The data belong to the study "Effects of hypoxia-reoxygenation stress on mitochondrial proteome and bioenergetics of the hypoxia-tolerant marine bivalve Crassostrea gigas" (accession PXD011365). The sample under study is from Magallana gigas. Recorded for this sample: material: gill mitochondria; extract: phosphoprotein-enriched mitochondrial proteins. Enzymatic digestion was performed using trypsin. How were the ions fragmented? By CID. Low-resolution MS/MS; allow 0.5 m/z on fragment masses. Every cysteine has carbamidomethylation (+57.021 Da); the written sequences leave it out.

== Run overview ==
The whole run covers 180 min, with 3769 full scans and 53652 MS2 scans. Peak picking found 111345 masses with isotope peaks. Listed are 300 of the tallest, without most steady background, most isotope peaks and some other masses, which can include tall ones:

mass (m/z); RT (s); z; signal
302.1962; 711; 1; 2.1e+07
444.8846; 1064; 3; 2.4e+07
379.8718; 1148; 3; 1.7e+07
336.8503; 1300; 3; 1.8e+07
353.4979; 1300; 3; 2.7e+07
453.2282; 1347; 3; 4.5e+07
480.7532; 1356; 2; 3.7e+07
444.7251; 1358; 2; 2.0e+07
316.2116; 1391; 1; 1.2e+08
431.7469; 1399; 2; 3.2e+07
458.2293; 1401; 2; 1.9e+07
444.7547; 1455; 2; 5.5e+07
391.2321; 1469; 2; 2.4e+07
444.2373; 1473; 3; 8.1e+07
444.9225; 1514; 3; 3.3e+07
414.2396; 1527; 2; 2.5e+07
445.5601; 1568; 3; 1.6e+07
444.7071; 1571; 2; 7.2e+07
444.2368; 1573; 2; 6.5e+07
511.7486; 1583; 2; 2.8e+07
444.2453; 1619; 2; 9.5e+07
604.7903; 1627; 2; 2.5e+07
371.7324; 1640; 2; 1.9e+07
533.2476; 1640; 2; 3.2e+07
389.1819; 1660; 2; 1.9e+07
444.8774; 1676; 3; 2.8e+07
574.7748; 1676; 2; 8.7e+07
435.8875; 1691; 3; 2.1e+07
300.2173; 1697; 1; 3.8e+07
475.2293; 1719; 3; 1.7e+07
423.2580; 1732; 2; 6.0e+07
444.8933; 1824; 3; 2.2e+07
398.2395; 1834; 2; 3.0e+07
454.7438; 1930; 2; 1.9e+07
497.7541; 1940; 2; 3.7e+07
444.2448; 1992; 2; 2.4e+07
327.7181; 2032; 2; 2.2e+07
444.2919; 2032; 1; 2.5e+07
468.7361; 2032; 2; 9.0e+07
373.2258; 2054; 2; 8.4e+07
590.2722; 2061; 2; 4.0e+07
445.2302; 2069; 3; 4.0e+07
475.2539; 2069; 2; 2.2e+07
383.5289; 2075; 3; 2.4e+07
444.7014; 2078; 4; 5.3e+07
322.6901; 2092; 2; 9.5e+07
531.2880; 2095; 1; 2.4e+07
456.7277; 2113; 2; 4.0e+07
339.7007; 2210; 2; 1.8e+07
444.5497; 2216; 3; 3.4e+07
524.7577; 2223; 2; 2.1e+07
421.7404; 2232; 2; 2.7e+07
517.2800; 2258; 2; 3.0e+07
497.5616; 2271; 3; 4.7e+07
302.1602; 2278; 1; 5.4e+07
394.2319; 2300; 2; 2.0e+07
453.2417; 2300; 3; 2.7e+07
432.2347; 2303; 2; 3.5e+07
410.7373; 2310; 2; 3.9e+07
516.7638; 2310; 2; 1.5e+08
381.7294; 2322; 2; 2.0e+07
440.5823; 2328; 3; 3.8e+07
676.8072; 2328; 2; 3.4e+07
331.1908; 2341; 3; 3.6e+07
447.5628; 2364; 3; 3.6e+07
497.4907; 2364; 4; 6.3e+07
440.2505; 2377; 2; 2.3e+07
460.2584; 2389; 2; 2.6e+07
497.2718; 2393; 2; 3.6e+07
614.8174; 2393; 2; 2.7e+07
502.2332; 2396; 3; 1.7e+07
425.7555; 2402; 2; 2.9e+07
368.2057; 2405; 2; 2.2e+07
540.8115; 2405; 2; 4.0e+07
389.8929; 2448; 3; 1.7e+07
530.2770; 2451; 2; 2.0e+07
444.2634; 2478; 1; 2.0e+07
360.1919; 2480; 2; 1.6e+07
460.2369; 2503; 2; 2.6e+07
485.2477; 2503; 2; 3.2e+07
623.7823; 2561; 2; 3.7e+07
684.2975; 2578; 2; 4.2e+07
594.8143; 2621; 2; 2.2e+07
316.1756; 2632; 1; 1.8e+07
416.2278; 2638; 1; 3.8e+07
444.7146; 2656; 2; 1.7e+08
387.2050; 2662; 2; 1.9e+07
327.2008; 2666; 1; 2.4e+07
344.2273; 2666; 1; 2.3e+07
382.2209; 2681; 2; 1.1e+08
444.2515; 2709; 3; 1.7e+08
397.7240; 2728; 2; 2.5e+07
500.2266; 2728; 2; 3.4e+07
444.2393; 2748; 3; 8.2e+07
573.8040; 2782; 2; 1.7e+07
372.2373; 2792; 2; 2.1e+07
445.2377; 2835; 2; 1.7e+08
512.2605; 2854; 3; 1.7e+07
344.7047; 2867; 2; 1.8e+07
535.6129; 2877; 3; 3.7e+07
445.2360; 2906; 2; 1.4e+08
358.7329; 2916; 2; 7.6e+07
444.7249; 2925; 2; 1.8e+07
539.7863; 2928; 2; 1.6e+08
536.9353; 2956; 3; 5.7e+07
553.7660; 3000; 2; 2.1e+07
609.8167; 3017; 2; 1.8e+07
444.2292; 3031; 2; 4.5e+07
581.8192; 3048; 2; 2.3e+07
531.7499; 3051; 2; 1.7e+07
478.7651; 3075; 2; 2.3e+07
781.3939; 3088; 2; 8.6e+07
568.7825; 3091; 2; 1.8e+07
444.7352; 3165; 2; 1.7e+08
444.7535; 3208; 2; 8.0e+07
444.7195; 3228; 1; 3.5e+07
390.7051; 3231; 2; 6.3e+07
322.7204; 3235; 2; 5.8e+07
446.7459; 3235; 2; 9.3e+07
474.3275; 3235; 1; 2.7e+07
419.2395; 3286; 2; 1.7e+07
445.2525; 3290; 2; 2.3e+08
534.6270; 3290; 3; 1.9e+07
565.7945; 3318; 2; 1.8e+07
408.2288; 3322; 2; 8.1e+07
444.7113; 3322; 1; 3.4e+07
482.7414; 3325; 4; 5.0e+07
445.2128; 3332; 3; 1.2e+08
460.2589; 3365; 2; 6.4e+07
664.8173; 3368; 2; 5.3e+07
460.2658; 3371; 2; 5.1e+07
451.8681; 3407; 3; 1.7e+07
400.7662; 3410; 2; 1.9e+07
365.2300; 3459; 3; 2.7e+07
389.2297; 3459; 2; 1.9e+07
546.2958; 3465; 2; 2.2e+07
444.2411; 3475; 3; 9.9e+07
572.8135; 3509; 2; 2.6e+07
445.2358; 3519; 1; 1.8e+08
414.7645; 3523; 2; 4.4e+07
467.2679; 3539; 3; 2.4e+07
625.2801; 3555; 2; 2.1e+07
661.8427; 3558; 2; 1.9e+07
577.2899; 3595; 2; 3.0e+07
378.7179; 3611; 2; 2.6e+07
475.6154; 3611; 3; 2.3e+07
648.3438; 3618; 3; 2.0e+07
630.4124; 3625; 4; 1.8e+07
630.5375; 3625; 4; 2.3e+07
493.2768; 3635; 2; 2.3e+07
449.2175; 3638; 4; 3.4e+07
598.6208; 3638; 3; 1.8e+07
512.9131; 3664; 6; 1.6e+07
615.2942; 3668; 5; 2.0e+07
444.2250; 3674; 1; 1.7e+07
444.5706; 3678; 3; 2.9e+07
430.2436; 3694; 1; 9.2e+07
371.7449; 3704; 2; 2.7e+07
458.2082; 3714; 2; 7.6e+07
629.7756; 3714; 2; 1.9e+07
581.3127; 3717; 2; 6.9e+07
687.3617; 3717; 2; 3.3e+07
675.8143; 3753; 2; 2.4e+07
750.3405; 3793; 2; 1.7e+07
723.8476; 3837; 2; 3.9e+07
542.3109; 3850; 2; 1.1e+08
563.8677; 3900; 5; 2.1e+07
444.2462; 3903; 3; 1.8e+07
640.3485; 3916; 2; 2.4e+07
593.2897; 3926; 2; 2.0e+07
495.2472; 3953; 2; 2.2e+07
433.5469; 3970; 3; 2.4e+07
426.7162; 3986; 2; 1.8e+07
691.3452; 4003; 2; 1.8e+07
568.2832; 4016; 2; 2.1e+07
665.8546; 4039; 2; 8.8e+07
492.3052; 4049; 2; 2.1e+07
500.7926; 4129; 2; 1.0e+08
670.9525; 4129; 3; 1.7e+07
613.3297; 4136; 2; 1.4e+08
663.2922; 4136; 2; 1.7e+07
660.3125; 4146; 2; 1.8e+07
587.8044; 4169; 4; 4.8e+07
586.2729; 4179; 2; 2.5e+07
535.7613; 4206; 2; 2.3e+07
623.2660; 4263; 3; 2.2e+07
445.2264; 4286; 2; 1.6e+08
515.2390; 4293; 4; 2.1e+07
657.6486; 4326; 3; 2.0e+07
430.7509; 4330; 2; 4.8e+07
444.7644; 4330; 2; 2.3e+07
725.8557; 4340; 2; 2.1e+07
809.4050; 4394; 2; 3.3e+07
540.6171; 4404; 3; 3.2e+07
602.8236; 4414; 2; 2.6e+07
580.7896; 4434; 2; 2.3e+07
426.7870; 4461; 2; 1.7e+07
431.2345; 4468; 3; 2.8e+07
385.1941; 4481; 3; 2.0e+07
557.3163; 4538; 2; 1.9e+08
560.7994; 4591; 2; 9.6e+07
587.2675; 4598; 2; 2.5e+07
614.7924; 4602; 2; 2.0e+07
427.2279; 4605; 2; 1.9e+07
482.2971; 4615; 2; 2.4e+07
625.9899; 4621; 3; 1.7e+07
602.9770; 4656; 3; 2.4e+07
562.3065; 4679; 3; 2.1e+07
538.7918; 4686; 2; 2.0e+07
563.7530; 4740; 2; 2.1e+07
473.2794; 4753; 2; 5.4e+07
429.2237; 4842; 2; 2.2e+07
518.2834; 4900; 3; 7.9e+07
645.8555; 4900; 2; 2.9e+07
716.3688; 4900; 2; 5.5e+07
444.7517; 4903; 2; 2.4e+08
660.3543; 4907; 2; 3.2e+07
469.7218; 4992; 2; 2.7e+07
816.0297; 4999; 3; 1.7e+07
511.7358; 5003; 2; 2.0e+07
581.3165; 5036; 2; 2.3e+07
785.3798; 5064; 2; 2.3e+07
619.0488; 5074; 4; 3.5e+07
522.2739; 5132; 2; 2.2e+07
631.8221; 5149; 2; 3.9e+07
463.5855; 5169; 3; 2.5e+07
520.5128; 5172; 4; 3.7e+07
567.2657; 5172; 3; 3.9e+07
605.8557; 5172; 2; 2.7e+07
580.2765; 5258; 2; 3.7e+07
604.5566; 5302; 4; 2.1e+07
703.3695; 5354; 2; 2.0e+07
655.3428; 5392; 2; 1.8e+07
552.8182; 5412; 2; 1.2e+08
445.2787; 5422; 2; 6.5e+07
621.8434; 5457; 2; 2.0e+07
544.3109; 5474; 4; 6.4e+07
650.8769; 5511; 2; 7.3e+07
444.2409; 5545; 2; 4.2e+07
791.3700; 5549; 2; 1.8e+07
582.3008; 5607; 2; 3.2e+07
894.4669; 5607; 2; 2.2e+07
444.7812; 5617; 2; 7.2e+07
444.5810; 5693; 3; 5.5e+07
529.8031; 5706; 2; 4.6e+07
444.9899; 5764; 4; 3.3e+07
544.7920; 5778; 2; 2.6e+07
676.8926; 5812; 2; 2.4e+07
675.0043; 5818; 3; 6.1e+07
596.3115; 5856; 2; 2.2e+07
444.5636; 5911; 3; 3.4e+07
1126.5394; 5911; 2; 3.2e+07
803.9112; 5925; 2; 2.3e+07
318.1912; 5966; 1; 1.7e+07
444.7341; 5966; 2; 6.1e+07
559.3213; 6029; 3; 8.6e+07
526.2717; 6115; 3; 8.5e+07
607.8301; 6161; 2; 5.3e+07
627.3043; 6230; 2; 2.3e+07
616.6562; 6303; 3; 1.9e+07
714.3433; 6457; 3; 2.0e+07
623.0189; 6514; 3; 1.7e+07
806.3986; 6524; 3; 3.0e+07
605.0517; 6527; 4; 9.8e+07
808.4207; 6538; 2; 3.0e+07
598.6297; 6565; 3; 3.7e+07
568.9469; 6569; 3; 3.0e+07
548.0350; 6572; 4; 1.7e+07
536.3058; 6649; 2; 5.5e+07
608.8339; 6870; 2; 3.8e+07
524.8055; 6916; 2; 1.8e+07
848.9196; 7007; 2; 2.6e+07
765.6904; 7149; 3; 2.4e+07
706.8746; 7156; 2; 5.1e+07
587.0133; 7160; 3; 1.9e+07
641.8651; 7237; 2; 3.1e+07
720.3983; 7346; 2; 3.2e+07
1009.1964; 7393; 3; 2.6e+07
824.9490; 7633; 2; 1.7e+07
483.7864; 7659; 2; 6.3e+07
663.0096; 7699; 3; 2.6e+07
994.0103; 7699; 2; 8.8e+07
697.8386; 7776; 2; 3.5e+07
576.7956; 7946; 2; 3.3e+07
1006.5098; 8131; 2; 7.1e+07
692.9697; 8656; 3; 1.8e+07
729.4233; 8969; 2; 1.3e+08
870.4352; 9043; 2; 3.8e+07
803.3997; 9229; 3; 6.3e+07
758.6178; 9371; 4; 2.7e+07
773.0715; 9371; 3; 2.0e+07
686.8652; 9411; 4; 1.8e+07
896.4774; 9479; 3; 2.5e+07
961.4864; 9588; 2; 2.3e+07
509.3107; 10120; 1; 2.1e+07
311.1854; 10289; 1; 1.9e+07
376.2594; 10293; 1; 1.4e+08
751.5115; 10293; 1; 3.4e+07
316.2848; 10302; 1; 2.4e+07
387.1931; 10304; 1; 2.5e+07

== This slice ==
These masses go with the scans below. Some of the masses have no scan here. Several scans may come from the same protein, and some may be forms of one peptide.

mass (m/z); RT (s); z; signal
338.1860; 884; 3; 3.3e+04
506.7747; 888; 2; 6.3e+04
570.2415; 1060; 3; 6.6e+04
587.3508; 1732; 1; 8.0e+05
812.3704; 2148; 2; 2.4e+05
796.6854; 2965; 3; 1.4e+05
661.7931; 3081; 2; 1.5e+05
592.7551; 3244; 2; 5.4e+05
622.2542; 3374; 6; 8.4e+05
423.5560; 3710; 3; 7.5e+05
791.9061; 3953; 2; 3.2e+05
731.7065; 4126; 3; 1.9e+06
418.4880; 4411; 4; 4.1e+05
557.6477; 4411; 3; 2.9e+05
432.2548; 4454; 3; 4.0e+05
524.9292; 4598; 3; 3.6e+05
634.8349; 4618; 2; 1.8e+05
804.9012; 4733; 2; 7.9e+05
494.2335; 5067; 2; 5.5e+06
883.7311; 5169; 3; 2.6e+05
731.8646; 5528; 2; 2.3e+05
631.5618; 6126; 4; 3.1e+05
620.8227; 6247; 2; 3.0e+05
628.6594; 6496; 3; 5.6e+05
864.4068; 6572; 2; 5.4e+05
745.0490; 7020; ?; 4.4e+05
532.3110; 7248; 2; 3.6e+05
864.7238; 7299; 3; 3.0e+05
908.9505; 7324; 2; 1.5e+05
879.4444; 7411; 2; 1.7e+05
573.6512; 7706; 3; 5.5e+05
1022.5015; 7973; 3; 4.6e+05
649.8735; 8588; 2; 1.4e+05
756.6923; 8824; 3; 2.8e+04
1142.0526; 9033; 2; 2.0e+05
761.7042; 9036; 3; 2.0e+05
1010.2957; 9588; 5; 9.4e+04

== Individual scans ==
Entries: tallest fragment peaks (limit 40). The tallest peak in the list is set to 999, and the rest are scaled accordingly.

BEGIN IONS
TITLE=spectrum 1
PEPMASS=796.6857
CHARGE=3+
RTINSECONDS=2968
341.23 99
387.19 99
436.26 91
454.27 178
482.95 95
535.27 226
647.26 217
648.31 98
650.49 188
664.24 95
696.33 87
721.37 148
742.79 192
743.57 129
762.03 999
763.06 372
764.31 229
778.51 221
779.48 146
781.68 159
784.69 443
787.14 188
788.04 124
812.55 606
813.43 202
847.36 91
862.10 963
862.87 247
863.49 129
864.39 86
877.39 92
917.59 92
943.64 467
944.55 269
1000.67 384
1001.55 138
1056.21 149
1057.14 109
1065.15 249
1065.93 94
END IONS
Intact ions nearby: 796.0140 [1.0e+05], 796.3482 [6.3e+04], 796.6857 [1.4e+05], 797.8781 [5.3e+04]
Possible identities: unassigned

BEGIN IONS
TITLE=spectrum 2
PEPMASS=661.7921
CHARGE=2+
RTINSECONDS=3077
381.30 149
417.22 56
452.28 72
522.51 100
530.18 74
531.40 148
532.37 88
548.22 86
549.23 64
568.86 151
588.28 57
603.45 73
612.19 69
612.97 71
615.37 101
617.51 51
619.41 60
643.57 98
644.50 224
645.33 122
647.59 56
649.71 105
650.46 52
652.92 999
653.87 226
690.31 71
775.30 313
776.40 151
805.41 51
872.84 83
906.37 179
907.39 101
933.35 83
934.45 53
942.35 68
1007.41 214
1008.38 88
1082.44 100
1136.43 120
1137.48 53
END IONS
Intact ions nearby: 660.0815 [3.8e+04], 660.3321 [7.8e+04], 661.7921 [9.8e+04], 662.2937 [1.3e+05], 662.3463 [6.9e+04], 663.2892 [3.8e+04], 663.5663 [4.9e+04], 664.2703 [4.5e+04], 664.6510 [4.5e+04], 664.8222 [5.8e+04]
Possible identities:
  VSETMCYAYAK (very high, 99%)
Protein: UDP-glucuronic acid decarboxylase 1 (A0A8W8IFL0, Magallana gigas)
What each peak is: 652.92 = precursor-H2O++ | 775.30 = y6 | 1007.41 = y8 | 906.37 = y7 | 568.86 = y9++ | 776.40 = y6 iso1 | 381.30 = y3 | 1136.43 = y9 | 615.37 = y5 | 907.39 = y7 iso1 | 1008.38 = y8 iso1 | 548.22 = b5 | 530.18 = b5-H2O | 452.28 = y4 | 690.31 = b6-H2O | 612.19 = y10++ | 942.35 = b8 | 417.22 = b4 | 1137.48 = y9 iso1

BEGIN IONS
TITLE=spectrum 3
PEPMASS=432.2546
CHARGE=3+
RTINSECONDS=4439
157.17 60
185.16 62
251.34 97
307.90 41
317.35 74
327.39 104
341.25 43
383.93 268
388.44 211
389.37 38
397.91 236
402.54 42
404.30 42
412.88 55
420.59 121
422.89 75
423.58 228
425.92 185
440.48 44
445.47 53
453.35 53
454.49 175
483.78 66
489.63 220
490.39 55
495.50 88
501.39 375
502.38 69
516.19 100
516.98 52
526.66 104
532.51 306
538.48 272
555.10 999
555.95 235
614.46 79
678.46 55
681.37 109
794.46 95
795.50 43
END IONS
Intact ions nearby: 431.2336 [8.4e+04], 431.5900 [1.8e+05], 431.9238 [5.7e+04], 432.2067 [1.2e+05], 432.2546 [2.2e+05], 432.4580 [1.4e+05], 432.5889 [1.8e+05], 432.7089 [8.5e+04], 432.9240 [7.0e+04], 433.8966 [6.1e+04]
Possible identities:
  SPHVPYILAAVK (very high, 99%)
Protein: Metabotropic glutamate receptor 2 (CGI_10007225, K1QQK5, Magallana gigas)
What each peak is: 501.39 = y5 | 397.91 = b7++ | 489.63 = b9++ | 388.44 = y4 | 454.49 = b8++ | 681.37 = b6 | 251.34 = y5++ | 794.46 = b7 | 614.46 = y6 | 317.35 = y3 | 502.38 = y5 iso1 | 185.16 = b2 | 157.17 = a2 | 445.47 = b8-H2O++ | 341.25 = b6++ | 795.50 = b7 iso1 | 307.90 = y6++

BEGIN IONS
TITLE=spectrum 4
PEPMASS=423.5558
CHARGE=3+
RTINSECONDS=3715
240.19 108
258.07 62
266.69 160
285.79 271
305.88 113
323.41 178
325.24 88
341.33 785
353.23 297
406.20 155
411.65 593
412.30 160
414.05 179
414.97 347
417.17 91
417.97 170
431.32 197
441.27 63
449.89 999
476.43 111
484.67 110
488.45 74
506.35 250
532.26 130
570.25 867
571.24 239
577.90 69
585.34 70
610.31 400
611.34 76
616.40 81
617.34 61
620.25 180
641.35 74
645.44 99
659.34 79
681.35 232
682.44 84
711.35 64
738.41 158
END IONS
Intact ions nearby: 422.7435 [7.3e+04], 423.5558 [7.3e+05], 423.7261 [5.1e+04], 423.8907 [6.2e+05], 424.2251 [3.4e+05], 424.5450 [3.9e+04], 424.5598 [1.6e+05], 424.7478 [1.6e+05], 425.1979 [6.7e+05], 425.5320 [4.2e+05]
Possible identities:
  EQIKEAFFEK (high, 90%)
Protein: DnaJ-like protein subfamily C member 4 (CGI_10010718, K1QBG6, Magallana gigas)
What each peak is: 449.89 = y7++ | 570.25 = y4 | 341.33 = b6-H2O++ | 610.31 = b5-H2O | 414.97 = b7-H2O++ | 353.23 = b3-H2O | 285.79 = y4++ | 506.35 = y8++ | 571.24 = y4 iso1 | 681.35 = b6-H2O | 406.20 = y3-NH3 | 305.88 = b5-H2O++ | 240.19 = b2-H2O | 682.44 = b6-H2O iso1 | 488.45 = b8-H2O++ | 641.35 = y5 | 258.07 = b2

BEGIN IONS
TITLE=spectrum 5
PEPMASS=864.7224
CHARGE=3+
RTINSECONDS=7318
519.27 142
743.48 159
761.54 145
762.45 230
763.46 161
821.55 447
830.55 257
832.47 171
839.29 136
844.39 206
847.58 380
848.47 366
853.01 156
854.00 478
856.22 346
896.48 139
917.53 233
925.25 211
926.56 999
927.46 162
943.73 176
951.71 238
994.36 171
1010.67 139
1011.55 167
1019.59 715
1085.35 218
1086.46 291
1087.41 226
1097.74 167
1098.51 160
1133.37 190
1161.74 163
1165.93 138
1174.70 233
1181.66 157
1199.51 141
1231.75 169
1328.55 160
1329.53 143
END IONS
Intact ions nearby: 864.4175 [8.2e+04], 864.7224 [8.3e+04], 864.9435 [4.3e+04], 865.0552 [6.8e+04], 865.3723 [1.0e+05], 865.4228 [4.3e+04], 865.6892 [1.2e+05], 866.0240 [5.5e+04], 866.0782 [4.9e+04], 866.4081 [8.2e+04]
Possible identities: unassigned

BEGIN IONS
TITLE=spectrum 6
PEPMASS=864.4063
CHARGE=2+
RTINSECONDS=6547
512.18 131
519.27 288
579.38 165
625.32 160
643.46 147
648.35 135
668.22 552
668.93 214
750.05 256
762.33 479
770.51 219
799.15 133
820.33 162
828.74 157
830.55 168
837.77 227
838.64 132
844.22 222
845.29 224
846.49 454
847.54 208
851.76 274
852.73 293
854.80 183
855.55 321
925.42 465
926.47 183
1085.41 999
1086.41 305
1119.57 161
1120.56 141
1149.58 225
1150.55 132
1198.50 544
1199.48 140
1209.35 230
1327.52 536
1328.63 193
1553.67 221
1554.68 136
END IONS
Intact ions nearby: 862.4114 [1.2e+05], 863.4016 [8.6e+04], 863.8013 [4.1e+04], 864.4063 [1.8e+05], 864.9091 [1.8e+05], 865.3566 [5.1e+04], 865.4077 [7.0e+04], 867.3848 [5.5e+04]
Possible identities:
  DTLDYGENSMEIAIR as its M+1 isotope (low, 55%)
  none of these (low, 45%)
Protein: Cysteine--tRNA ligase, cytoplasmic (A0A8W8MSS6, Magallana gigas), if the peptide is right
What each peak is: 854.80 = precursor-H2O++ | 1119.57 = y10 | 1120.56 = y10 iso1

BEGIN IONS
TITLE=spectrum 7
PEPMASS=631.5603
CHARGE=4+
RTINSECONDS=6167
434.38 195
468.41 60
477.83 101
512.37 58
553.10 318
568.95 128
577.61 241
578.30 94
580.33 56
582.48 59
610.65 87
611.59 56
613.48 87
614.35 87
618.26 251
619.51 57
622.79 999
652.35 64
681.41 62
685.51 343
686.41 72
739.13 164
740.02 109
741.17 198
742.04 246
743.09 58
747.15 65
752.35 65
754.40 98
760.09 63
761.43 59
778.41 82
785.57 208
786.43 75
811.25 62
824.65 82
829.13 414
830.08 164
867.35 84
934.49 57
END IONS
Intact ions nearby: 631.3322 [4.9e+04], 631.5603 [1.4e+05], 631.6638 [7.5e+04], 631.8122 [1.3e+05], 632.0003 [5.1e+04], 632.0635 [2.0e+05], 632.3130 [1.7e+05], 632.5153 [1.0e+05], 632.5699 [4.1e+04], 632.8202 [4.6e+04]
Possible identities:
  FHPLSDGLSSLDESSGDKLVEYK (high, 90%)
Protein: DnaJ-like protein subfamily C member 4 (CGI_10010718, K1QBG6, Magallana gigas)
What each peak is: 829.13 = y15++ | 685.51 = y12++ | 553.10 = y15+++ | 742.04 = y13++ | 577.61 = b11++ | 785.57 = y14++ | 434.38 = b8++ | 568.95 = b11-H2O++ | 477.83 = b9++ | 754.40 = b7 | 867.35 = b8 | 582.48 = b5 | 761.43 = y6-H2O | 934.49 = y8-NH3

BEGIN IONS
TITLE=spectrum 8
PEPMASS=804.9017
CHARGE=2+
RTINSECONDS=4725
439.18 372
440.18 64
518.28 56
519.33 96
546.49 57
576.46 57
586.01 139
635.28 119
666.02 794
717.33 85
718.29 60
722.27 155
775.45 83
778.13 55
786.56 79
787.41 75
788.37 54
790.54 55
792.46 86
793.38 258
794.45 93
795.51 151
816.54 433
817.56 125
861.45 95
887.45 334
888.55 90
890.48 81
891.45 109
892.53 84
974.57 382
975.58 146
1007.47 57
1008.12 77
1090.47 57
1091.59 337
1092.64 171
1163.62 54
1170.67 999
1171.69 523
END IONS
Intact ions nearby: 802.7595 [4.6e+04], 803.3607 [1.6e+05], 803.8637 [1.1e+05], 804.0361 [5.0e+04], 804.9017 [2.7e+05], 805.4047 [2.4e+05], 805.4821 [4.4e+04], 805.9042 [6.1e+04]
Possible identities:
  DYCPVSAPTVSVVSK (very high, 99%)
Protein: LIM zinc-binding domain-containing protein (A0A8W8JHW9, Magallana gigas)
What each peak is: 1170.67 = y12 | 666.02 = y13++ | 1171.69 = y12 iso1 | 816.54 = y8 | 974.57 = y10 | 439.18 = b3 | 887.45 = y9 | 793.38 = b7 | 722.27 = b6 | 975.58 = y10 iso1 | 586.01 = y12++ | 817.56 = y8 iso1 | 635.28 = b5 | 519.33 = y5 | 794.45 = b7 iso1 | 888.55 = y9 iso1 | 890.48 = b8 | 440.18 = b3 iso1 | 1090.47 = b10 | 518.28 = b4-H2O

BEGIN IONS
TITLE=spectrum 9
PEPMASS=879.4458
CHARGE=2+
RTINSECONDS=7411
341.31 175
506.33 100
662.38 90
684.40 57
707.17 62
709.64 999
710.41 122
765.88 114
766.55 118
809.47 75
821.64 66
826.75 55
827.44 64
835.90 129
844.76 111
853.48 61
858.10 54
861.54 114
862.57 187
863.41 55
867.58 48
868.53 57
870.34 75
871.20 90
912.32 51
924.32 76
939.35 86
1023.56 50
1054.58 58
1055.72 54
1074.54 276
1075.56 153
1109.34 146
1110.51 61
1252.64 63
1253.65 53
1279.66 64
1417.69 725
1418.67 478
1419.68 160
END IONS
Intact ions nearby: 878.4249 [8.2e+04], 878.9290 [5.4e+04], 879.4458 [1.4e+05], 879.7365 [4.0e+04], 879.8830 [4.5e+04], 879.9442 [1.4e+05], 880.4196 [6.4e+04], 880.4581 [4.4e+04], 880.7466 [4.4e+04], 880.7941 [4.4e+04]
Possible identities:
  NLIPMDPN[Deamidated]GLADPYVK (moderate, 75%)
  none of these (very low, 25%)
Protein: Protein kinase C (A0A8W8J680, Magallana gigas), if the peptide is right
What each peak is: 709.64 = y13++ | 1417.69 = y13 | 1418.67 = y13 iso1 | 1074.54 = y10 | 862.57 = y8 | 341.31 = b3 | 1075.56 = y10 iso1 | 765.88 = y14++ | 506.33 = y4 | 1252.64 = b12 | 684.40 = b6 | 868.53 = a8 | 863.41 = y8 iso1 | 1253.65 = b12 iso1

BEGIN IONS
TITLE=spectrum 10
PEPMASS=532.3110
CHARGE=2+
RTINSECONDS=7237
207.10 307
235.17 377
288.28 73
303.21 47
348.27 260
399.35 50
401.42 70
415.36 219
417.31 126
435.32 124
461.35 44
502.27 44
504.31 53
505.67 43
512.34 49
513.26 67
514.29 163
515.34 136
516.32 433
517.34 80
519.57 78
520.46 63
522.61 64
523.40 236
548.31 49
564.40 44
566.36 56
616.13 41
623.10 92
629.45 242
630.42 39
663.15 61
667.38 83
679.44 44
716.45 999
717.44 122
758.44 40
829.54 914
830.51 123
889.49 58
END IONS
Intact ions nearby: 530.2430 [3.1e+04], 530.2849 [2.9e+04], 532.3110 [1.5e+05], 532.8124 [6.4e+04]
Possible identities:
  SFISIDILR (very high, 99%)
Protein: Cysteine--tRNA ligase, cytoplasmic (A0A8W8MSS6, Magallana gigas)
What each peak is: 716.45 = y6 | 829.54 = y7 | 516.32 = y4 | 235.17 = b2 | 207.10 = a2 | 348.27 = b3 | 629.45 = y5 | 523.40 = precursor-H2O++ | 415.36 = y7++ | 417.31 = b4-H2O | 435.32 = b4 | 830.51 = y7 iso1 | 717.44 = y6 iso1 | 517.34 = y4 iso1 | 288.28 = y2 | 401.42 = y3 | 889.49 = b8 | 548.31 = b5 | 758.44 = b7-H2O | 630.42 = y5 iso1

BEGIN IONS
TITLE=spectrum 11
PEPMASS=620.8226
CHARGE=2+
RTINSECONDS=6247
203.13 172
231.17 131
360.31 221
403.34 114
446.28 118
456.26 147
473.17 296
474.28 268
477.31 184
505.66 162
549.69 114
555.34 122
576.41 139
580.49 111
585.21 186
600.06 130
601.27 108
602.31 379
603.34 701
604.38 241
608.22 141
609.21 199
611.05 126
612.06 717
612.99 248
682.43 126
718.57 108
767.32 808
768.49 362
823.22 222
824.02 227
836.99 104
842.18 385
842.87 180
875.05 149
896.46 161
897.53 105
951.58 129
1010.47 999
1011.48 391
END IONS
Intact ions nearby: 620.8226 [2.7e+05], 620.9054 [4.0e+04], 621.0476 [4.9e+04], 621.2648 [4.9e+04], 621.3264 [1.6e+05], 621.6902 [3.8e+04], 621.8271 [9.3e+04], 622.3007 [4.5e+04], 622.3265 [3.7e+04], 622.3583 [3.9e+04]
Possible identities:
  MVNEFFLNVK (very high, 99%)
Protein: Cysteine--tRNA ligase, cytoplasmic (A0A8W8MSS6, Magallana gigas)
What each peak is: 1010.47 = y8 | 767.32 = y6 | 612.06 = precursor-H2O++ | 603.34 = b5-H2O or y5-NH3 | 1011.48 = y8 iso1 | 768.49 = y6 iso1 | 473.17 = y4 | 360.31 = y3 | 203.13 = a2 | 505.66 = y8++ | 896.46 = y7 | 456.26 = b4-H2O or y4-NH3 | 231.17 = b2 | 555.34 = y9++ | 446.28 = a4 | 897.53 = y7 iso1

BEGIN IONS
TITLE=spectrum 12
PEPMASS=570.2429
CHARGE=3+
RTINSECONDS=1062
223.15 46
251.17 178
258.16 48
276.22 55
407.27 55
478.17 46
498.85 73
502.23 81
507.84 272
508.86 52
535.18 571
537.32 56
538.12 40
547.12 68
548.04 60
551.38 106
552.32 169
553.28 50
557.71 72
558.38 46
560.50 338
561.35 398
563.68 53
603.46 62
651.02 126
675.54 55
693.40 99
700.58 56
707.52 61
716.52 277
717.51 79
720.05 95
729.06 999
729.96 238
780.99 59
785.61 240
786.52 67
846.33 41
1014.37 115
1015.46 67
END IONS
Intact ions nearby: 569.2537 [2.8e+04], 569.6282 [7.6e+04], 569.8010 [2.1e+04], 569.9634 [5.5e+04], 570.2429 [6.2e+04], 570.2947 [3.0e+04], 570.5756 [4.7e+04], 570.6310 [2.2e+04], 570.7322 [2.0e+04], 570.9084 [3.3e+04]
Possible identities:
  NEDNSDESTNVLDEK (moderate, 80%)
  none of these (very low, 20%)
Protein: Metalloendopeptidase (A0A8W8NYR4, Magallana gigas), if the peptide is right
What each peak is: 560.50 = b5 | 651.02 = b12-H2O++ | 276.22 = y2 | 258.16 = y2-H2O

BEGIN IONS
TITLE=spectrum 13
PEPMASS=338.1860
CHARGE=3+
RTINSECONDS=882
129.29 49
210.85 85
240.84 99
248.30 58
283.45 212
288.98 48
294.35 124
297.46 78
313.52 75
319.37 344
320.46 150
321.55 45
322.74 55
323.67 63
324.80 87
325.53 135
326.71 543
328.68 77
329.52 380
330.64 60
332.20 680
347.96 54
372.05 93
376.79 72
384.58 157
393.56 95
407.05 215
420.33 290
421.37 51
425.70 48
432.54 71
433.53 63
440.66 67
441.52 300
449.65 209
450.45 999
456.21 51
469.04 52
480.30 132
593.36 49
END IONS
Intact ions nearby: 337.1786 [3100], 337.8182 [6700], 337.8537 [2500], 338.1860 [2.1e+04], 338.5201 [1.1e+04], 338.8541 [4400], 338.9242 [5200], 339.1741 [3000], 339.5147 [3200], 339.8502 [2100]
Possible identities:
  INHDLTATK (very high, 99%)
Protein: 26S protease regulatory subunit 6A (CGI_10026274, K1PJ85, Magallana gigas)
What each peak is: 450.45 = y8++ | 332.20 = precursor-H2O+++ | 319.37 = y3 | 420.33 = y4 | 480.30 = b4 | 240.84 = b4++ | 393.56 = y7++ | 324.80 = y6++ | 210.85 = y4++ | 297.46 = b5++ | 248.30 = y2 | 347.96 = b6++ | 421.37 = y4 iso1 | 593.36 = b5

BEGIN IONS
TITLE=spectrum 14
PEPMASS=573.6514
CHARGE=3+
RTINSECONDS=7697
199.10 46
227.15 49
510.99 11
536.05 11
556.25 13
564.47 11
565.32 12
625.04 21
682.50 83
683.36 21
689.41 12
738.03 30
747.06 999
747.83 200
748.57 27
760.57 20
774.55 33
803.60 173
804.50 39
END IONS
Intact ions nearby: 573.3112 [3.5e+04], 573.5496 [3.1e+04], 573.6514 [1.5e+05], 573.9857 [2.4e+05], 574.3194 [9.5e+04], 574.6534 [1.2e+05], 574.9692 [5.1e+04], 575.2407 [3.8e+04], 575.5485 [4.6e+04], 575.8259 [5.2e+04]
Possible identities:
  ILEDVESAMKPFIVK (high, 90%)
Protein: Cysteine--tRNA ligase, cytoplasmic (A0A8W8MSS6, Magallana gigas)
What each peak is: 747.06 = y13++ | 803.60 = y14++ | 682.50 = y12++ | 227.15 = b2 | 199.10 = a2 | 625.04 = y11++

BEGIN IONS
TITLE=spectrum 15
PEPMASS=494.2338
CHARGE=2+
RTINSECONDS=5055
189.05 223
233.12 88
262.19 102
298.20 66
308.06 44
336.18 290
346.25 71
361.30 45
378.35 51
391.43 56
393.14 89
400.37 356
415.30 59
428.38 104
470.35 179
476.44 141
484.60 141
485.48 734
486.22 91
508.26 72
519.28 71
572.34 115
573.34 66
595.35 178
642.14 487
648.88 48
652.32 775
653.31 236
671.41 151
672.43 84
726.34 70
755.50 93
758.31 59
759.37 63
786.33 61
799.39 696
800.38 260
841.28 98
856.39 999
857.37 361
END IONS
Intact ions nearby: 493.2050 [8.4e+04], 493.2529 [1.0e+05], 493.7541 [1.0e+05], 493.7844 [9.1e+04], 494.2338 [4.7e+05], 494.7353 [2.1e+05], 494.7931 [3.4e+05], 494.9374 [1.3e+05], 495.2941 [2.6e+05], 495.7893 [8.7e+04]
Possible identities:
  MGFGSFVDK (very high, 99%)
Protein: Integrin beta-1 (CGI_10009280, K1QL04, Magallana gigas)
What each peak is: 856.39 = y8 | 652.32 = y6 | 485.48 = precursor-H2O++ | 799.39 = y7 | 857.37 = y8 iso1 | 400.37 = y7++ | 336.18 = b3 | 800.38 = y7 iso1 | 653.31 = y6 iso1 | 189.05 = b2 | 595.35 = y5 | 262.19 = y2 | 841.28 = b8 | 393.14 = b4 | 508.26 = y4 | 726.34 = b7 | 298.20 = y5++ | 361.30 = y3 | 308.06 = a3

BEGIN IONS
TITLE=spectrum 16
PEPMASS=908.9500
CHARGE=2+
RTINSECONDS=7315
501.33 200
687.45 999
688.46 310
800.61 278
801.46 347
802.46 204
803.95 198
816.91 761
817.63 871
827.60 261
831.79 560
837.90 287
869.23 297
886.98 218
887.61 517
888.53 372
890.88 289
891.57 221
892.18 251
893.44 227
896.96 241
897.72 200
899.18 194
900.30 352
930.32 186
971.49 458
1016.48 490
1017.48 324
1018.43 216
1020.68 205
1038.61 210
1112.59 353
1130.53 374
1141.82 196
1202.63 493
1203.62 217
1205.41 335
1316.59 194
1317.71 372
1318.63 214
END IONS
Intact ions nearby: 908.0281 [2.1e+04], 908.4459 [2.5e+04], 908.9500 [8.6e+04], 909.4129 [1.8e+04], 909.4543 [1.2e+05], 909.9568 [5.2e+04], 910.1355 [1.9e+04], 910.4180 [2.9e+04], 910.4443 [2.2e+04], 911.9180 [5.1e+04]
Possible identities:
  AIWEDGEESLGEQILK (very high, 99%)
Protein: 26S protease regulatory subunit 6A (CGI_10026274, K1PJ85, Magallana gigas)
What each peak is: 687.45 = y6 | 816.91 = y14++ | 887.61 = y8 | 1202.63 = y11 | 1016.48 = y9 | 1130.53 = b10 | 888.53 = y8 iso1 | 1317.71 = y12 | 1112.59 = b10-H2O | 900.30 = precursor-H2O++ | 801.46 = b7 | 688.46 = y6 iso1 | 800.61 = y7 | 1203.62 = y11 iso1 | 1318.63 = y12 iso1 | 802.46 = b7 iso1 | 501.33 = y4 | 1316.59 = b12 | 930.32 = b8

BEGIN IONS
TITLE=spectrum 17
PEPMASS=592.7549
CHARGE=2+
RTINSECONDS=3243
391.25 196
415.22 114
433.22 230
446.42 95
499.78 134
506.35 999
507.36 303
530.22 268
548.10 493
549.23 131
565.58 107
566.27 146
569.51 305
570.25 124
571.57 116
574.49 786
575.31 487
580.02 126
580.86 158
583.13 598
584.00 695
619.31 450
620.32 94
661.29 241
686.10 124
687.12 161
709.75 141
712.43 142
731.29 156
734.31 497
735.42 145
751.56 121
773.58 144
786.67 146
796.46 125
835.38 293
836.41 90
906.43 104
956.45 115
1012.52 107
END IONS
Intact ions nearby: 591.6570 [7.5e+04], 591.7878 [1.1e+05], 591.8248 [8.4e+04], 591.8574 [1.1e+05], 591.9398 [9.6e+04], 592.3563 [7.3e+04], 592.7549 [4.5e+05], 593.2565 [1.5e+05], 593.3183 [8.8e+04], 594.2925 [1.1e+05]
Possible identities:
  EGYTDLDTDR (very high, 99%)
Protein: Lysosomal protein NCU-G1 (A0A8W8HXN9, Magallana gigas)
What each peak is: 506.35 = y4 | 584.00 = precursor-H2O++ | 734.31 = y6 | 619.31 = y5 | 507.36 = y4 iso1 | 835.38 = y7 | 661.29 = b6-H2O | 433.22 = b4-H2O | 391.25 = y3 | 566.27 = b5 | 735.42 = y6 iso1 | 499.78 = y8++ | 620.32 = y5 iso1 | 836.41 = y7 iso1

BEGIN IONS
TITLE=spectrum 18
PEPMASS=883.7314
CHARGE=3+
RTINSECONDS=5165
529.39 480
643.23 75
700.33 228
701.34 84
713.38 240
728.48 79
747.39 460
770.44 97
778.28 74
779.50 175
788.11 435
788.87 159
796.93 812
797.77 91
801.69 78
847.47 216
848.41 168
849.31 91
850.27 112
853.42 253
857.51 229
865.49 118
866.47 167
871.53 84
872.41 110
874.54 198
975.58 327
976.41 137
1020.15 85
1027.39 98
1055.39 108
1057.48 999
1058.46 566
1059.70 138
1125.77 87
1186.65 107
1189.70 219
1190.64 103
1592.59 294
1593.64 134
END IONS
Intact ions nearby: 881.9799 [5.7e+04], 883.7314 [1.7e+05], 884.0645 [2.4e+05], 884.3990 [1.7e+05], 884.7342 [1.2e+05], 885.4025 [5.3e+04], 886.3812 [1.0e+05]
Possible identities:
  NYNSTDTSHTDAADVPLFGDQQPR (high, 90%)
Protein: Transmembrane protein 243 (A0A8W8LV86, Magallana gigas)
What each peak is: 1057.48 = y9 | 796.93 = b15++ | 1058.46 = y9 iso1 | 529.39 = y9++ | 747.39 = b14++ | 788.11 = b15-H2O++ | 975.58 = b18++ | 1592.59 = b15 | 700.33 = y6 | 1189.70 = b22++ | 847.47 = y7 | 1593.64 = b15 iso1 | 1186.65 = y22++ | 1125.77 = b21++ | 1020.15 = b9 | 701.34 = y6 iso1 | 643.23 = y5 | 778.28 = b7-H2O

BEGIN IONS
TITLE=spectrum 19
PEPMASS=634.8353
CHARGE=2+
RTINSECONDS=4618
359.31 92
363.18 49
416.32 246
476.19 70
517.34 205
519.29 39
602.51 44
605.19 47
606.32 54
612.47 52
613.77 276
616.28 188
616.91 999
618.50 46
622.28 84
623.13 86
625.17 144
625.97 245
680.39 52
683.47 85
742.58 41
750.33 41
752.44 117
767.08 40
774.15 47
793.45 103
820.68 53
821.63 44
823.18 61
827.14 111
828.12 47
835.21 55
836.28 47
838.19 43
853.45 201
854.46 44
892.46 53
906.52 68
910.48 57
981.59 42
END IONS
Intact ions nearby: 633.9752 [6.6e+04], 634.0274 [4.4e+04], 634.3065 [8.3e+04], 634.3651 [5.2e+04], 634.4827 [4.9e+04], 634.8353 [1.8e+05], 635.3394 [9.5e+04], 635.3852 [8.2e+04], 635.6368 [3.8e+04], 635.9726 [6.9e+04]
Possible identities:
  AYQLYLTGPSR (very high, 99%)
Protein: B box-type domain-containing protein (A0A8W8MLU0, Magallana gigas)
What each peak is: 416.32 = y4 | 625.97 = precursor-H2O++ | 517.34 = y5 | 853.45 = b7 | 752.44 = b6 | 793.45 = y7 | 359.31 = y3 | 622.28 = b5-NH3 | 476.19 = b4 | 906.52 = y8 | 910.48 = b8 | 892.46 = b8-H2O | 363.18 = b3 | 854.46 = b7 iso1

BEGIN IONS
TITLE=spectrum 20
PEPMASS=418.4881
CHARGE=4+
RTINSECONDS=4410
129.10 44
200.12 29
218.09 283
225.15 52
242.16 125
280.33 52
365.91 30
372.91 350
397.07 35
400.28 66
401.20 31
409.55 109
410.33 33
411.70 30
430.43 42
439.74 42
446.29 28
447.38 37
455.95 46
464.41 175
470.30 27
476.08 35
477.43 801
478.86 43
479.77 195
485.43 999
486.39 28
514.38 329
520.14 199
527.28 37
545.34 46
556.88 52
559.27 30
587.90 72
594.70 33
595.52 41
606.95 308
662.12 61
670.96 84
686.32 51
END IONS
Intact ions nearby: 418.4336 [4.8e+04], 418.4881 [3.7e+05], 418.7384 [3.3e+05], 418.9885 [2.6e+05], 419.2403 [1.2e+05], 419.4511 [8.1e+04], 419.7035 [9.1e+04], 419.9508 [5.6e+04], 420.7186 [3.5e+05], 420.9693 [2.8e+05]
Possible identities:
  LQIKVDDDGKIIDAK (very high, 99%)
Protein: Iron-sulfur cluster assembly enzyme ISCU (CGI_10021872, K1R4F0, Magallana gigas)
What each peak is: 485.43 = b13+++ | 477.43 = y13+++ | 372.91 = y7++ | 218.09 = y2 | 520.14 = y14+++ | 464.41 = b8++ | 242.16 = b2 | 409.55 = b11+++ | 225.15 = b2-NH3 | 556.88 = b10++ | 545.34 = y10++ | 129.10 = y1-H2O | 430.43 = y8++ | 559.27 = y5 | 200.12 = y2-H2O | 446.29 = y4

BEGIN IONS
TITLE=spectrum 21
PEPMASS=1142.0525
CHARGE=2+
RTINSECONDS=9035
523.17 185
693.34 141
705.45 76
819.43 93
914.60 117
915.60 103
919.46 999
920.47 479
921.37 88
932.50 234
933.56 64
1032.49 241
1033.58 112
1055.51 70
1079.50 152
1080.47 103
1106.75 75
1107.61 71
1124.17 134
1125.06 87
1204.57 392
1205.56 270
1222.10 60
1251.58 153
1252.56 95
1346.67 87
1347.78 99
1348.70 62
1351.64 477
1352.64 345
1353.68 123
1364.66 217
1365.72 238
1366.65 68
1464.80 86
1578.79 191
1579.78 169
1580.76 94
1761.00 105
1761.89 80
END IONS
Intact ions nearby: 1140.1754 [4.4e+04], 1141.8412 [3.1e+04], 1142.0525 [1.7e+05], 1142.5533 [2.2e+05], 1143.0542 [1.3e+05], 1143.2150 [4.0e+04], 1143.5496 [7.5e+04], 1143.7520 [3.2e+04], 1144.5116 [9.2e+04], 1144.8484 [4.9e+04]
Possible identities:
  EAVEYINIFGDLPEGLSTCR (high, 90%)
Protein: Uncharacterized protein (A0A8W8P4M8, Magallana gigas)
What each peak is: 919.46 = y8 | 920.47 = y8 iso1 | 1351.64 = y12 | 1204.57 = y11 | 1352.64 = y12 iso1 | 1205.56 = y11 iso1 | 1032.49 = y9 | 932.50 = b8 | 1364.66 = b12 | 1578.79 = y14 | 523.17 = y4 | 1579.78 = y14 iso1 | 1251.58 = b11 | 1079.50 = b9 | 693.34 = y6 | 914.60 = b8-H2O | 1033.58 = y9 iso1 | 1761.00 = b16 | 1080.47 = b9 iso1 | 1252.56 = b11 iso1 | 819.43 = b7 | 1346.67 = b12-H2O | 1464.80 = y13 | 1761.89 = b16 iso1 | 705.45 = b6 | 933.56 = b8 iso1

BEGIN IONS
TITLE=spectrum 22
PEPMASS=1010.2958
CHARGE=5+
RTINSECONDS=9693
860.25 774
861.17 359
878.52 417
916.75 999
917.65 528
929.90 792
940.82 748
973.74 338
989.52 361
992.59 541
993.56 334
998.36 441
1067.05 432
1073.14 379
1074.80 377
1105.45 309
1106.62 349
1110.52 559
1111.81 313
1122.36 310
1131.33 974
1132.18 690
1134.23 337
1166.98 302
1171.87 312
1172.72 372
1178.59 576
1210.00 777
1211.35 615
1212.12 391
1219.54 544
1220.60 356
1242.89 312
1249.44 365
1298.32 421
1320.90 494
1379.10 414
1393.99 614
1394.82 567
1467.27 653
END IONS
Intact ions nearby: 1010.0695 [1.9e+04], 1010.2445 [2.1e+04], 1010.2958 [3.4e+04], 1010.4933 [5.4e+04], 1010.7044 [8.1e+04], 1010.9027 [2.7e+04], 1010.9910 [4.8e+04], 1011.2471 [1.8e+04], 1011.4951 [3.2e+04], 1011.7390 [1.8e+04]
Possible identities: no confident match

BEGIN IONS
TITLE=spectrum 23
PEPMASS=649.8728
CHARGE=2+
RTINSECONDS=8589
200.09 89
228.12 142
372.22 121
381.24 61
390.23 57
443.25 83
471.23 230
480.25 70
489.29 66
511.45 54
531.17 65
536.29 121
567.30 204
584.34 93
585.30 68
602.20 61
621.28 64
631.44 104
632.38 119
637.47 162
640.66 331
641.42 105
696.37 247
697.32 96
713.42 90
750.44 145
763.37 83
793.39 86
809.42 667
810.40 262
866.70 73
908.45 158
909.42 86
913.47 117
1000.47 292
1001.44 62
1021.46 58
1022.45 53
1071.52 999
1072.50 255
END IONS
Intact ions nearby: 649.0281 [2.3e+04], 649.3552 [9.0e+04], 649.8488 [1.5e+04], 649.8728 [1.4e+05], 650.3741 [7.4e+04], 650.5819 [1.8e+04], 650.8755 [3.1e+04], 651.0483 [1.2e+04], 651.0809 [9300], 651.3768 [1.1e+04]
Possible identities:
  NIASYITYLLK (very high, 99%)
Protein: Cysteine--tRNA ligase, cytoplasmic (A0A8W8MSS6, Magallana gigas)
What each peak is: 1071.52 = y9 | 640.66 = precursor-H2O++ | 1000.47 = y8 | 1072.50 = y9 iso1 | 637.47 = y5 | 908.45 = b8-H2O | 750.44 = y6 | 228.12 = b2 | 536.29 = y4 | 913.47 = y7 | 200.09 = a2 | 763.37 = b7 | 531.17 = b5-H2O | 1001.44 = y8 iso1 | 1021.46 = b9-H2O

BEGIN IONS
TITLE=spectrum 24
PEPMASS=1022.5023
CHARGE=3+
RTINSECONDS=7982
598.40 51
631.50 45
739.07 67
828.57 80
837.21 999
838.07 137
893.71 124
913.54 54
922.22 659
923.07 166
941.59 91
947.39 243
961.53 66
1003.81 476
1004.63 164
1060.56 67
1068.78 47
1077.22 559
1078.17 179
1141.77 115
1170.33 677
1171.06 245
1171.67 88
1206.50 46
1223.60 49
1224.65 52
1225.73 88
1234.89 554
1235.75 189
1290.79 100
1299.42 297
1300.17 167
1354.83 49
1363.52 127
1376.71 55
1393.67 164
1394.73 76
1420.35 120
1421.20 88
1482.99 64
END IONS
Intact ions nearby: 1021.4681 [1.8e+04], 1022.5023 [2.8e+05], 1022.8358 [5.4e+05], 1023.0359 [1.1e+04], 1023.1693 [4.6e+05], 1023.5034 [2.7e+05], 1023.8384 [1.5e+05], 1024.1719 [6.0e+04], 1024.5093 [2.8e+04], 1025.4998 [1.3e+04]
Possible identities:
  LLNQEEGEFYGIPVTDDAIANMNDLRK (very high, 99%)
Protein: Protein kinase C (A0A8W8J680, Magallana gigas)
What each peak is: 837.21 = y15++ | 1170.33 = y21++ | 922.22 = y17++ | 1077.22 = y19++ | 1234.89 = y22++ | 1003.81 = y18++ | 1299.42 = y23++ | 947.39 = y25+++ | 1393.67 = b12 | 1363.52 = y24++ | 893.71 = y16++ | 1420.35 = y25++ | 1141.77 = y20++ | 1225.73 = y22-H2O++ | 1394.73 = b12 iso1 | 1060.56 = b9 | 739.07 = y13++ | 961.53 = y8 | 1376.71 = b12-NH3 | 598.40 = b5 | 1223.60 = b10 | 1206.50 = b10-NH3

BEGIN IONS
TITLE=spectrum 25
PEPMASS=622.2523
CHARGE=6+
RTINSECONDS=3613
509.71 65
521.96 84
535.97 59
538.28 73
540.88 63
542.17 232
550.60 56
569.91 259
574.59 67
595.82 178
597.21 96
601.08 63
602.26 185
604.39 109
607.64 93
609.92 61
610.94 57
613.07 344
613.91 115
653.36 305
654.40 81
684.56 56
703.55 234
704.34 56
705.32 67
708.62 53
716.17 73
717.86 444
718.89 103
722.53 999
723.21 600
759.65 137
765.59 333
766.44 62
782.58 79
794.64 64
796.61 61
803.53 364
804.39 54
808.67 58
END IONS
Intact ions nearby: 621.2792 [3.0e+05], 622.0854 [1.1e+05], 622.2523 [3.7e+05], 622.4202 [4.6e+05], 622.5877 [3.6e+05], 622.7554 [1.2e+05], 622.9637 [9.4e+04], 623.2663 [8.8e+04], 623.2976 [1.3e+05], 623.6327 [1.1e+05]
Possible identities: unknown

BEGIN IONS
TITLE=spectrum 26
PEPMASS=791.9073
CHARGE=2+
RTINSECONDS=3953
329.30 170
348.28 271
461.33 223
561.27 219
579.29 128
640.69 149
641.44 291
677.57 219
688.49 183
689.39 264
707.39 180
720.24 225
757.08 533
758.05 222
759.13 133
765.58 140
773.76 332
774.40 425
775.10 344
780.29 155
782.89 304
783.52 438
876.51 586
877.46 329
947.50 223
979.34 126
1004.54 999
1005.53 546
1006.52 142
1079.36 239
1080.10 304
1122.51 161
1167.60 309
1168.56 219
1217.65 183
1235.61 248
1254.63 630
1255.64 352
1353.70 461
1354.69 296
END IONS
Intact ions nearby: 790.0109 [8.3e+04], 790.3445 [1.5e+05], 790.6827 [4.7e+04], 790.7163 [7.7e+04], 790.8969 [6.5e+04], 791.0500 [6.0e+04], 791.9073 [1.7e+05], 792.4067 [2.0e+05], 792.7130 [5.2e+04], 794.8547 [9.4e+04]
Possible identities:
  TQVSYGASTNLLSNK (very high, 99%)
Protein: Metabotropic glutamate receptor 2 (CGI_10007225, K1QQK5, Magallana gigas)
What each peak is: 1004.54 = y10 | 1254.63 = y12 | 876.51 = y8 | 1005.53 = y10 iso1 | 1353.70 = y13 | 1255.64 = y12 iso1 | 877.46 = y8 iso1 | 1167.60 = y11 | 782.89 = precursor-H2O++ | 1354.69 = y13 iso1 | 348.28 = y3 | 689.39 = b7-H2O | 1235.61 = b12 | 947.50 = y9 | 461.33 = y4 | 561.27 = b5-H2O | 677.57 = y13++ | 1168.56 = y11 iso1 | 688.49 = y6 | 1217.65 = b12-H2O | 707.39 = b7 | 329.30 = b3 | 1122.51 = b11 | 579.29 = b5

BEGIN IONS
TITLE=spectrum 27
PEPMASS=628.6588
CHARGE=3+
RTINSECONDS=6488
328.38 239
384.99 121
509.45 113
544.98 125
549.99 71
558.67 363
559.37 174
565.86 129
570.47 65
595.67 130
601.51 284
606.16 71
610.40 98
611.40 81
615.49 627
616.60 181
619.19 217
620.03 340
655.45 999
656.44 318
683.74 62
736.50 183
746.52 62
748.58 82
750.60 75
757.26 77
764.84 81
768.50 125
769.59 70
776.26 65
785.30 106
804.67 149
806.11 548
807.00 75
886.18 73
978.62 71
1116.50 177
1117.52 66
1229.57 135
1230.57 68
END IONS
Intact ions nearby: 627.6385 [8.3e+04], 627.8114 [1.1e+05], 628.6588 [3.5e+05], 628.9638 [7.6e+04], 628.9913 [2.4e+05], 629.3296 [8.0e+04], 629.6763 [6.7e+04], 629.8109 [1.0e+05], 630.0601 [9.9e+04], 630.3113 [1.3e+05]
Possible identities:
  LCDELRDDVLPNLGVR (very high, 99%)
Protein: Cysteine--tRNA ligase, cytoplasmic (A0A8W8MSS6, Magallana gigas)
What each peak is: 655.45 = y6 | 615.49 = b10++ | 806.11 = y14++ or b14++ | 558.67 = b9++ | 656.44 = y6 iso1 | 328.38 = y6++ | 1116.50 = b9 | 1229.57 = b10 | 768.50 = y7 | 384.99 = y7++ | 509.45 = b8++ | 748.58 = y13++ | 750.60 = y7-H2O | 886.18 = y15++ | 769.59 = y7 iso1 | 1230.57 = b10 iso1 | 1117.52 = b9 iso1 | 683.74 = y12++

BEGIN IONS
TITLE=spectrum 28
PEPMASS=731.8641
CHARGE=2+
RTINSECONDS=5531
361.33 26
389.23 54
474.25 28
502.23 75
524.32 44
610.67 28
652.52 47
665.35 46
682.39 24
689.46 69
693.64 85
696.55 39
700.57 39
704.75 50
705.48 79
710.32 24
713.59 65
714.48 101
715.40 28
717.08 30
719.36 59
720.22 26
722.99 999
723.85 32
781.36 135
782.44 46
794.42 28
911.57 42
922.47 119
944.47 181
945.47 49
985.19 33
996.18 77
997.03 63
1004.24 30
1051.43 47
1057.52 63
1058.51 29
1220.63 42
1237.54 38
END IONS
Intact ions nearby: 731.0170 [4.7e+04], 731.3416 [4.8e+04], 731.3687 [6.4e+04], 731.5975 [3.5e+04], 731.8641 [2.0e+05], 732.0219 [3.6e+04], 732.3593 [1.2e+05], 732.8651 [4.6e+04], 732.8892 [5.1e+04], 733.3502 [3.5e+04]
Possible identities:
  QNYLYEQYLTK (very high, 99%)
Protein: Cysteine--tRNA ligase, cytoplasmic (A0A8W8MSS6, Magallana gigas)
What each peak is: 722.99 = precursor-H2O++ | 944.47 = y7 | 781.36 = y6 | 922.47 = b7-NH3 | 502.23 = b4-NH3 | 1057.52 = y8 | 389.23 = b3-NH3 | 945.47 = y7 iso1 | 652.52 = y5 | 782.44 = y6 iso1 | 665.35 = b5-NH3 | 524.32 = y4 | 1220.63 = y9 | 1058.51 = y8 iso1 | 794.42 = b6-NH3 | 361.33 = y3 | 682.39 = b5

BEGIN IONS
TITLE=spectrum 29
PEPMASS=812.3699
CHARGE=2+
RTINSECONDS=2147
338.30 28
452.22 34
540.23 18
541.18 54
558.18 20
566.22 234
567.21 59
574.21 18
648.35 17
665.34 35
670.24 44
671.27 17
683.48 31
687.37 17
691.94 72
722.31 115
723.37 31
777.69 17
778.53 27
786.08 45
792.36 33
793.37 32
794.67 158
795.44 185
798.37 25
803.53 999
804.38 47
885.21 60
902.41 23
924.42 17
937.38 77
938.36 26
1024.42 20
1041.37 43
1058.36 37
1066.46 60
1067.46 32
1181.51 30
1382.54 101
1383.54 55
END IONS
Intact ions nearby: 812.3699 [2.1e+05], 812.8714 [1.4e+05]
Possible identities:
  QISNDEQSGVNNYR (very high, 99%)
Protein: Uncharacterized protein (A0A8W8P4M8, Magallana gigas)
What each peak is: 803.53 = precursor-H2O++ | 566.22 = y4 | 722.31 = y6 | 1382.54 = y12 | 937.38 = y8 | 691.94 = y12++ | 1066.46 = y9 | 567.21 = y4 iso1 | 1383.54 = y12 iso1 | 541.18 = b5-NH3 | 670.24 = b6-NH3 | 1041.37 = b10-NH3 | 1058.36 = b10 | 665.34 = y5 | 452.22 = y3 | 792.36 = y7-NH3 | 1067.46 = y9 iso1 | 723.37 = y6 iso1 | 1181.51 = y10 | 338.30 = y2 | 938.36 = y8 iso1 | 798.37 = b7-NH3 | 902.41 = b8 | 558.18 = b5 | 540.23 = b5-H2O | 671.27 = b6-NH3 iso1

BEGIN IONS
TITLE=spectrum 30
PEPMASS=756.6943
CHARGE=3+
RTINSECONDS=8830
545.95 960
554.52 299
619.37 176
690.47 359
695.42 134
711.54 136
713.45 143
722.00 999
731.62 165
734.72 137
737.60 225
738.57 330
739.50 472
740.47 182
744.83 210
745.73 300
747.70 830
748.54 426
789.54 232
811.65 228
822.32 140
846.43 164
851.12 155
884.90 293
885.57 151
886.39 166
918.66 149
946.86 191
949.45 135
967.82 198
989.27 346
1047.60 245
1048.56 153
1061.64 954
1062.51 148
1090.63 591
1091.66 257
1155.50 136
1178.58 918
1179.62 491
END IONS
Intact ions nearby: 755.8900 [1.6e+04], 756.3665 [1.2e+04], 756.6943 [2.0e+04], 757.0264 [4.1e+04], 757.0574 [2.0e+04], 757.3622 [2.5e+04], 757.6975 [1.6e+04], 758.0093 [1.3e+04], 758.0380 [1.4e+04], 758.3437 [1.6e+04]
Possible identities:
  [Acetyl]-SAGGGGAFGAGM[Oxidation]AGAPFDPVQFIK (high, 90%)
Protein: Synaptogyrin (CGI_10012982, K1QGZ9, Magallana gigas)
What each peak is: 1061.64 = b23++ | 1178.58 = b15 | 747.70 = y14++ | 1090.63 = y9 | 1179.62 = b15 iso1 | 554.52 = b14++ | 884.90 = y17++ | 1091.66 = y9 iso1 | 811.65 = y16++ | 731.62 = y6 | 846.43 = y7 | 713.45 = y6-H2O | 949.45 = y19++

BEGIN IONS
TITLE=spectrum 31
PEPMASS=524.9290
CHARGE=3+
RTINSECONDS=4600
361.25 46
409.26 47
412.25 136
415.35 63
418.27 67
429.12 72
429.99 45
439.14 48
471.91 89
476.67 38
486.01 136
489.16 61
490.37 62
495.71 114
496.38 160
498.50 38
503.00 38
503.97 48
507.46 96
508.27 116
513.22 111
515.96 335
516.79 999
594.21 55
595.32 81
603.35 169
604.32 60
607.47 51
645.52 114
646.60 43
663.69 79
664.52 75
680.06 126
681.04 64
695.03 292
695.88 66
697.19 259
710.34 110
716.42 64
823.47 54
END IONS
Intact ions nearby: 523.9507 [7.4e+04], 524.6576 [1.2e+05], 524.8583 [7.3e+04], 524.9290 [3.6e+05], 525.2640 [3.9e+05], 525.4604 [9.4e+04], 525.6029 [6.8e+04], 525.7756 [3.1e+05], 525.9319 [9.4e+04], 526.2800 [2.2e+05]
Possible identities:
  SPVYHCLLNQWR (very high, 99%)
Protein: LIM zinc-binding domain-containing protein (A0A8W8JHW9, Magallana gigas)
What each peak is: 695.03 = y10++ | 603.35 = y4 | 486.01 = b8++ | 495.71 = y7++ | 645.52 = y9++ | 716.42 = y5 | 415.35 = y6++ | 489.16 = y3 | 604.32 = y4 iso1 | 361.25 = y2

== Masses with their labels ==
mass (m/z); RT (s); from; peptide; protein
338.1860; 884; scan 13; INHDLTATK; 26S protease regulatory subunit 6A (K1PJ85)
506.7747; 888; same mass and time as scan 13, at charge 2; INHDLTATK; 26S protease regulatory subunit 6A (K1PJ85)
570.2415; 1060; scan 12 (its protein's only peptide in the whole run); NEDNSDESTNVLDEK (uncertain); Metalloendopeptidase (A0A8W8NYR4), if the peptide is right (rests on one peptide)
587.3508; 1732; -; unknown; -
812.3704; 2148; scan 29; QISNDEQSGVNNYR; Uncharacterized protein (A0A8W8P4M8)
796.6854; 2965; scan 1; unknown; -
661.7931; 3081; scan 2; VSETMCYAYAK; UDP-glucuronic acid decarboxylase 1 (A0A8W8IFL0)
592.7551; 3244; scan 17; EGYTDLDTDR; Lysosomal protein NCU-G1 (A0A8W8HXN9)
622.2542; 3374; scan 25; unknown; -
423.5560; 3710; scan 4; EQIKEAFFEK; DnaJ-like protein subfamily C member 4 (K1QBG6)
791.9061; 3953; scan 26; TQVSYGASTNLLSNK; Metabotropic glutamate receptor 2 (K1QQK5)
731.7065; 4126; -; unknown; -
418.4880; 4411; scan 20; LQIKVDDDGKIIDAK; Iron-sulfur cluster assembly enzyme ISCU (K1R4F0)
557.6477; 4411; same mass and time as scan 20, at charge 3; LQIKVDDDGKIIDAK; Iron-sulfur cluster assembly enzyme ISCU (K1R4F0)
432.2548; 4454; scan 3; SPHVPYILAAVK; Metabotropic glutamate receptor 2 (K1QQK5)
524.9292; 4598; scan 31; SPVYHCLLNQWR; LIM zinc-binding domain-containing protein (A0A8W8JHW9)
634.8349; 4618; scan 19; AYQLYLTGPSR; B box-type domain-containing protein (A0A8W8MLU0)
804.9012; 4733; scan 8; DYCPVSAPTVSVVSK; LIM zinc-binding domain-containing protein (A0A8W8JHW9)
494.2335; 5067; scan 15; MGFGSFVDK; Integrin beta-1 (K1QL04)
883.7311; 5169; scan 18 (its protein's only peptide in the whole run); NYNSTDTSHTDAADVPLFGDQQPR; Transmembrane protein 243 (A0A8W8LV86) (rests on one peptide)
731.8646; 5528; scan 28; QNYLYEQYLTK; Cysteine--tRNA ligase, cytoplasmic (A0A8W8MSS6)
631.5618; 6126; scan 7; FHPLSDGLSSLDESSGDKLVEYK; DnaJ-like protein subfamily C member 4 (K1QBG6)
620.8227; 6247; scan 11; MVNEFFLNVK; Cysteine--tRNA ligase, cytoplasmic (A0A8W8MSS6)
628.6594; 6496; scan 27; LCDELRDDVLPNLGVR; Cysteine--tRNA ligase, cytoplasmic (A0A8W8MSS6)
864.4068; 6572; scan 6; DTLDYGENSMEIAIR as its M+1 isotope (uncertain); Cysteine--tRNA ligase, cytoplasmic (A0A8W8MSS6), if the peptide is right
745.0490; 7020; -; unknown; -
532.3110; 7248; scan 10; SFISIDILR; Cysteine--tRNA ligase, cytoplasmic (A0A8W8MSS6)
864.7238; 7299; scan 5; unknown; -
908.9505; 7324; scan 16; AIWEDGEESLGEQILK; 26S protease regulatory subunit 6A (K1PJ85)
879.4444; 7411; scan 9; NLIPMDPN[Deamidated]GLADPYVK (uncertain); Protein kinase C (A0A8W8J680), if the peptide is right
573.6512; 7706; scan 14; ILEDVESAMKPFIVK; Cysteine--tRNA ligase, cytoplasmic (A0A8W8MSS6)
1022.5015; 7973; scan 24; LLNQEEGEFYGIPVTDDAIANMNDLRK; Protein kinase C (A0A8W8J680)
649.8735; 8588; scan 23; NIASYITYLLK; Cysteine--tRNA ligase, cytoplasmic (A0A8W8MSS6)
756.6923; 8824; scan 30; [Acetyl]-SAGGGGAFGAGM[Oxidation]AGAPFDPVQFIK; Synaptogyrin (K1QGZ9)
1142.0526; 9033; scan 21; EAVEYINIFGDLPEGLSTCR; Uncharacterized protein (A0A8W8P4M8)
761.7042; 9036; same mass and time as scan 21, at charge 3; EAVEYINIFGDLPEGLSTCR; Uncharacterized protein (A0A8W8P4M8)
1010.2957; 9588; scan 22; unknown; -

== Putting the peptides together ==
- Scans 3 and 26: 2 peptides of Metabotropic glutamate receptor 2 (CGI_10007225, K1QQK5, Magallana gigas). These scans cover residues 163-177 and 311-322 of its 916 residues.
- Scans 4 and 7: 2 peptides of DnaJ-like protein subfamily C member 4 (CGI_10010718, K1QBG6, Magallana gigas). These scans cover residues 47-56 and 144-166 of its 196 residues.
- Scans 8 and 31: 2 peptides of LIM zinc-binding domain-containing protein (A0A8W8JHW9, Magallana gigas). These scans cover residues 66-80 and 108-119 of its 717 residues.
- Scans 10, 11, 14, 23, 27 and 28: 6 peptides of Cysteine--tRNA ligase, cytoplasmic (A0A8W8MSS6, Magallana gigas). These scans cover residues 34-42, 72-82, 89-103, 415-424, 504-514 and 570-585 of its 700 residues. Scan 6 may belong here too.
- Scans 13 and 16: 2 peptides of 26S protease regulatory subunit 6A (CGI_10026274, K1PJ85, Magallana gigas). These scans cover residues 8-23 and 50-58 of its 428 residues.
- Scans 21 and 29: 2 peptides of Uncharacterized protein (A0A8W8P4M8, Magallana gigas). These scans cover residues 594-613 and 623-636 of its 688 residues.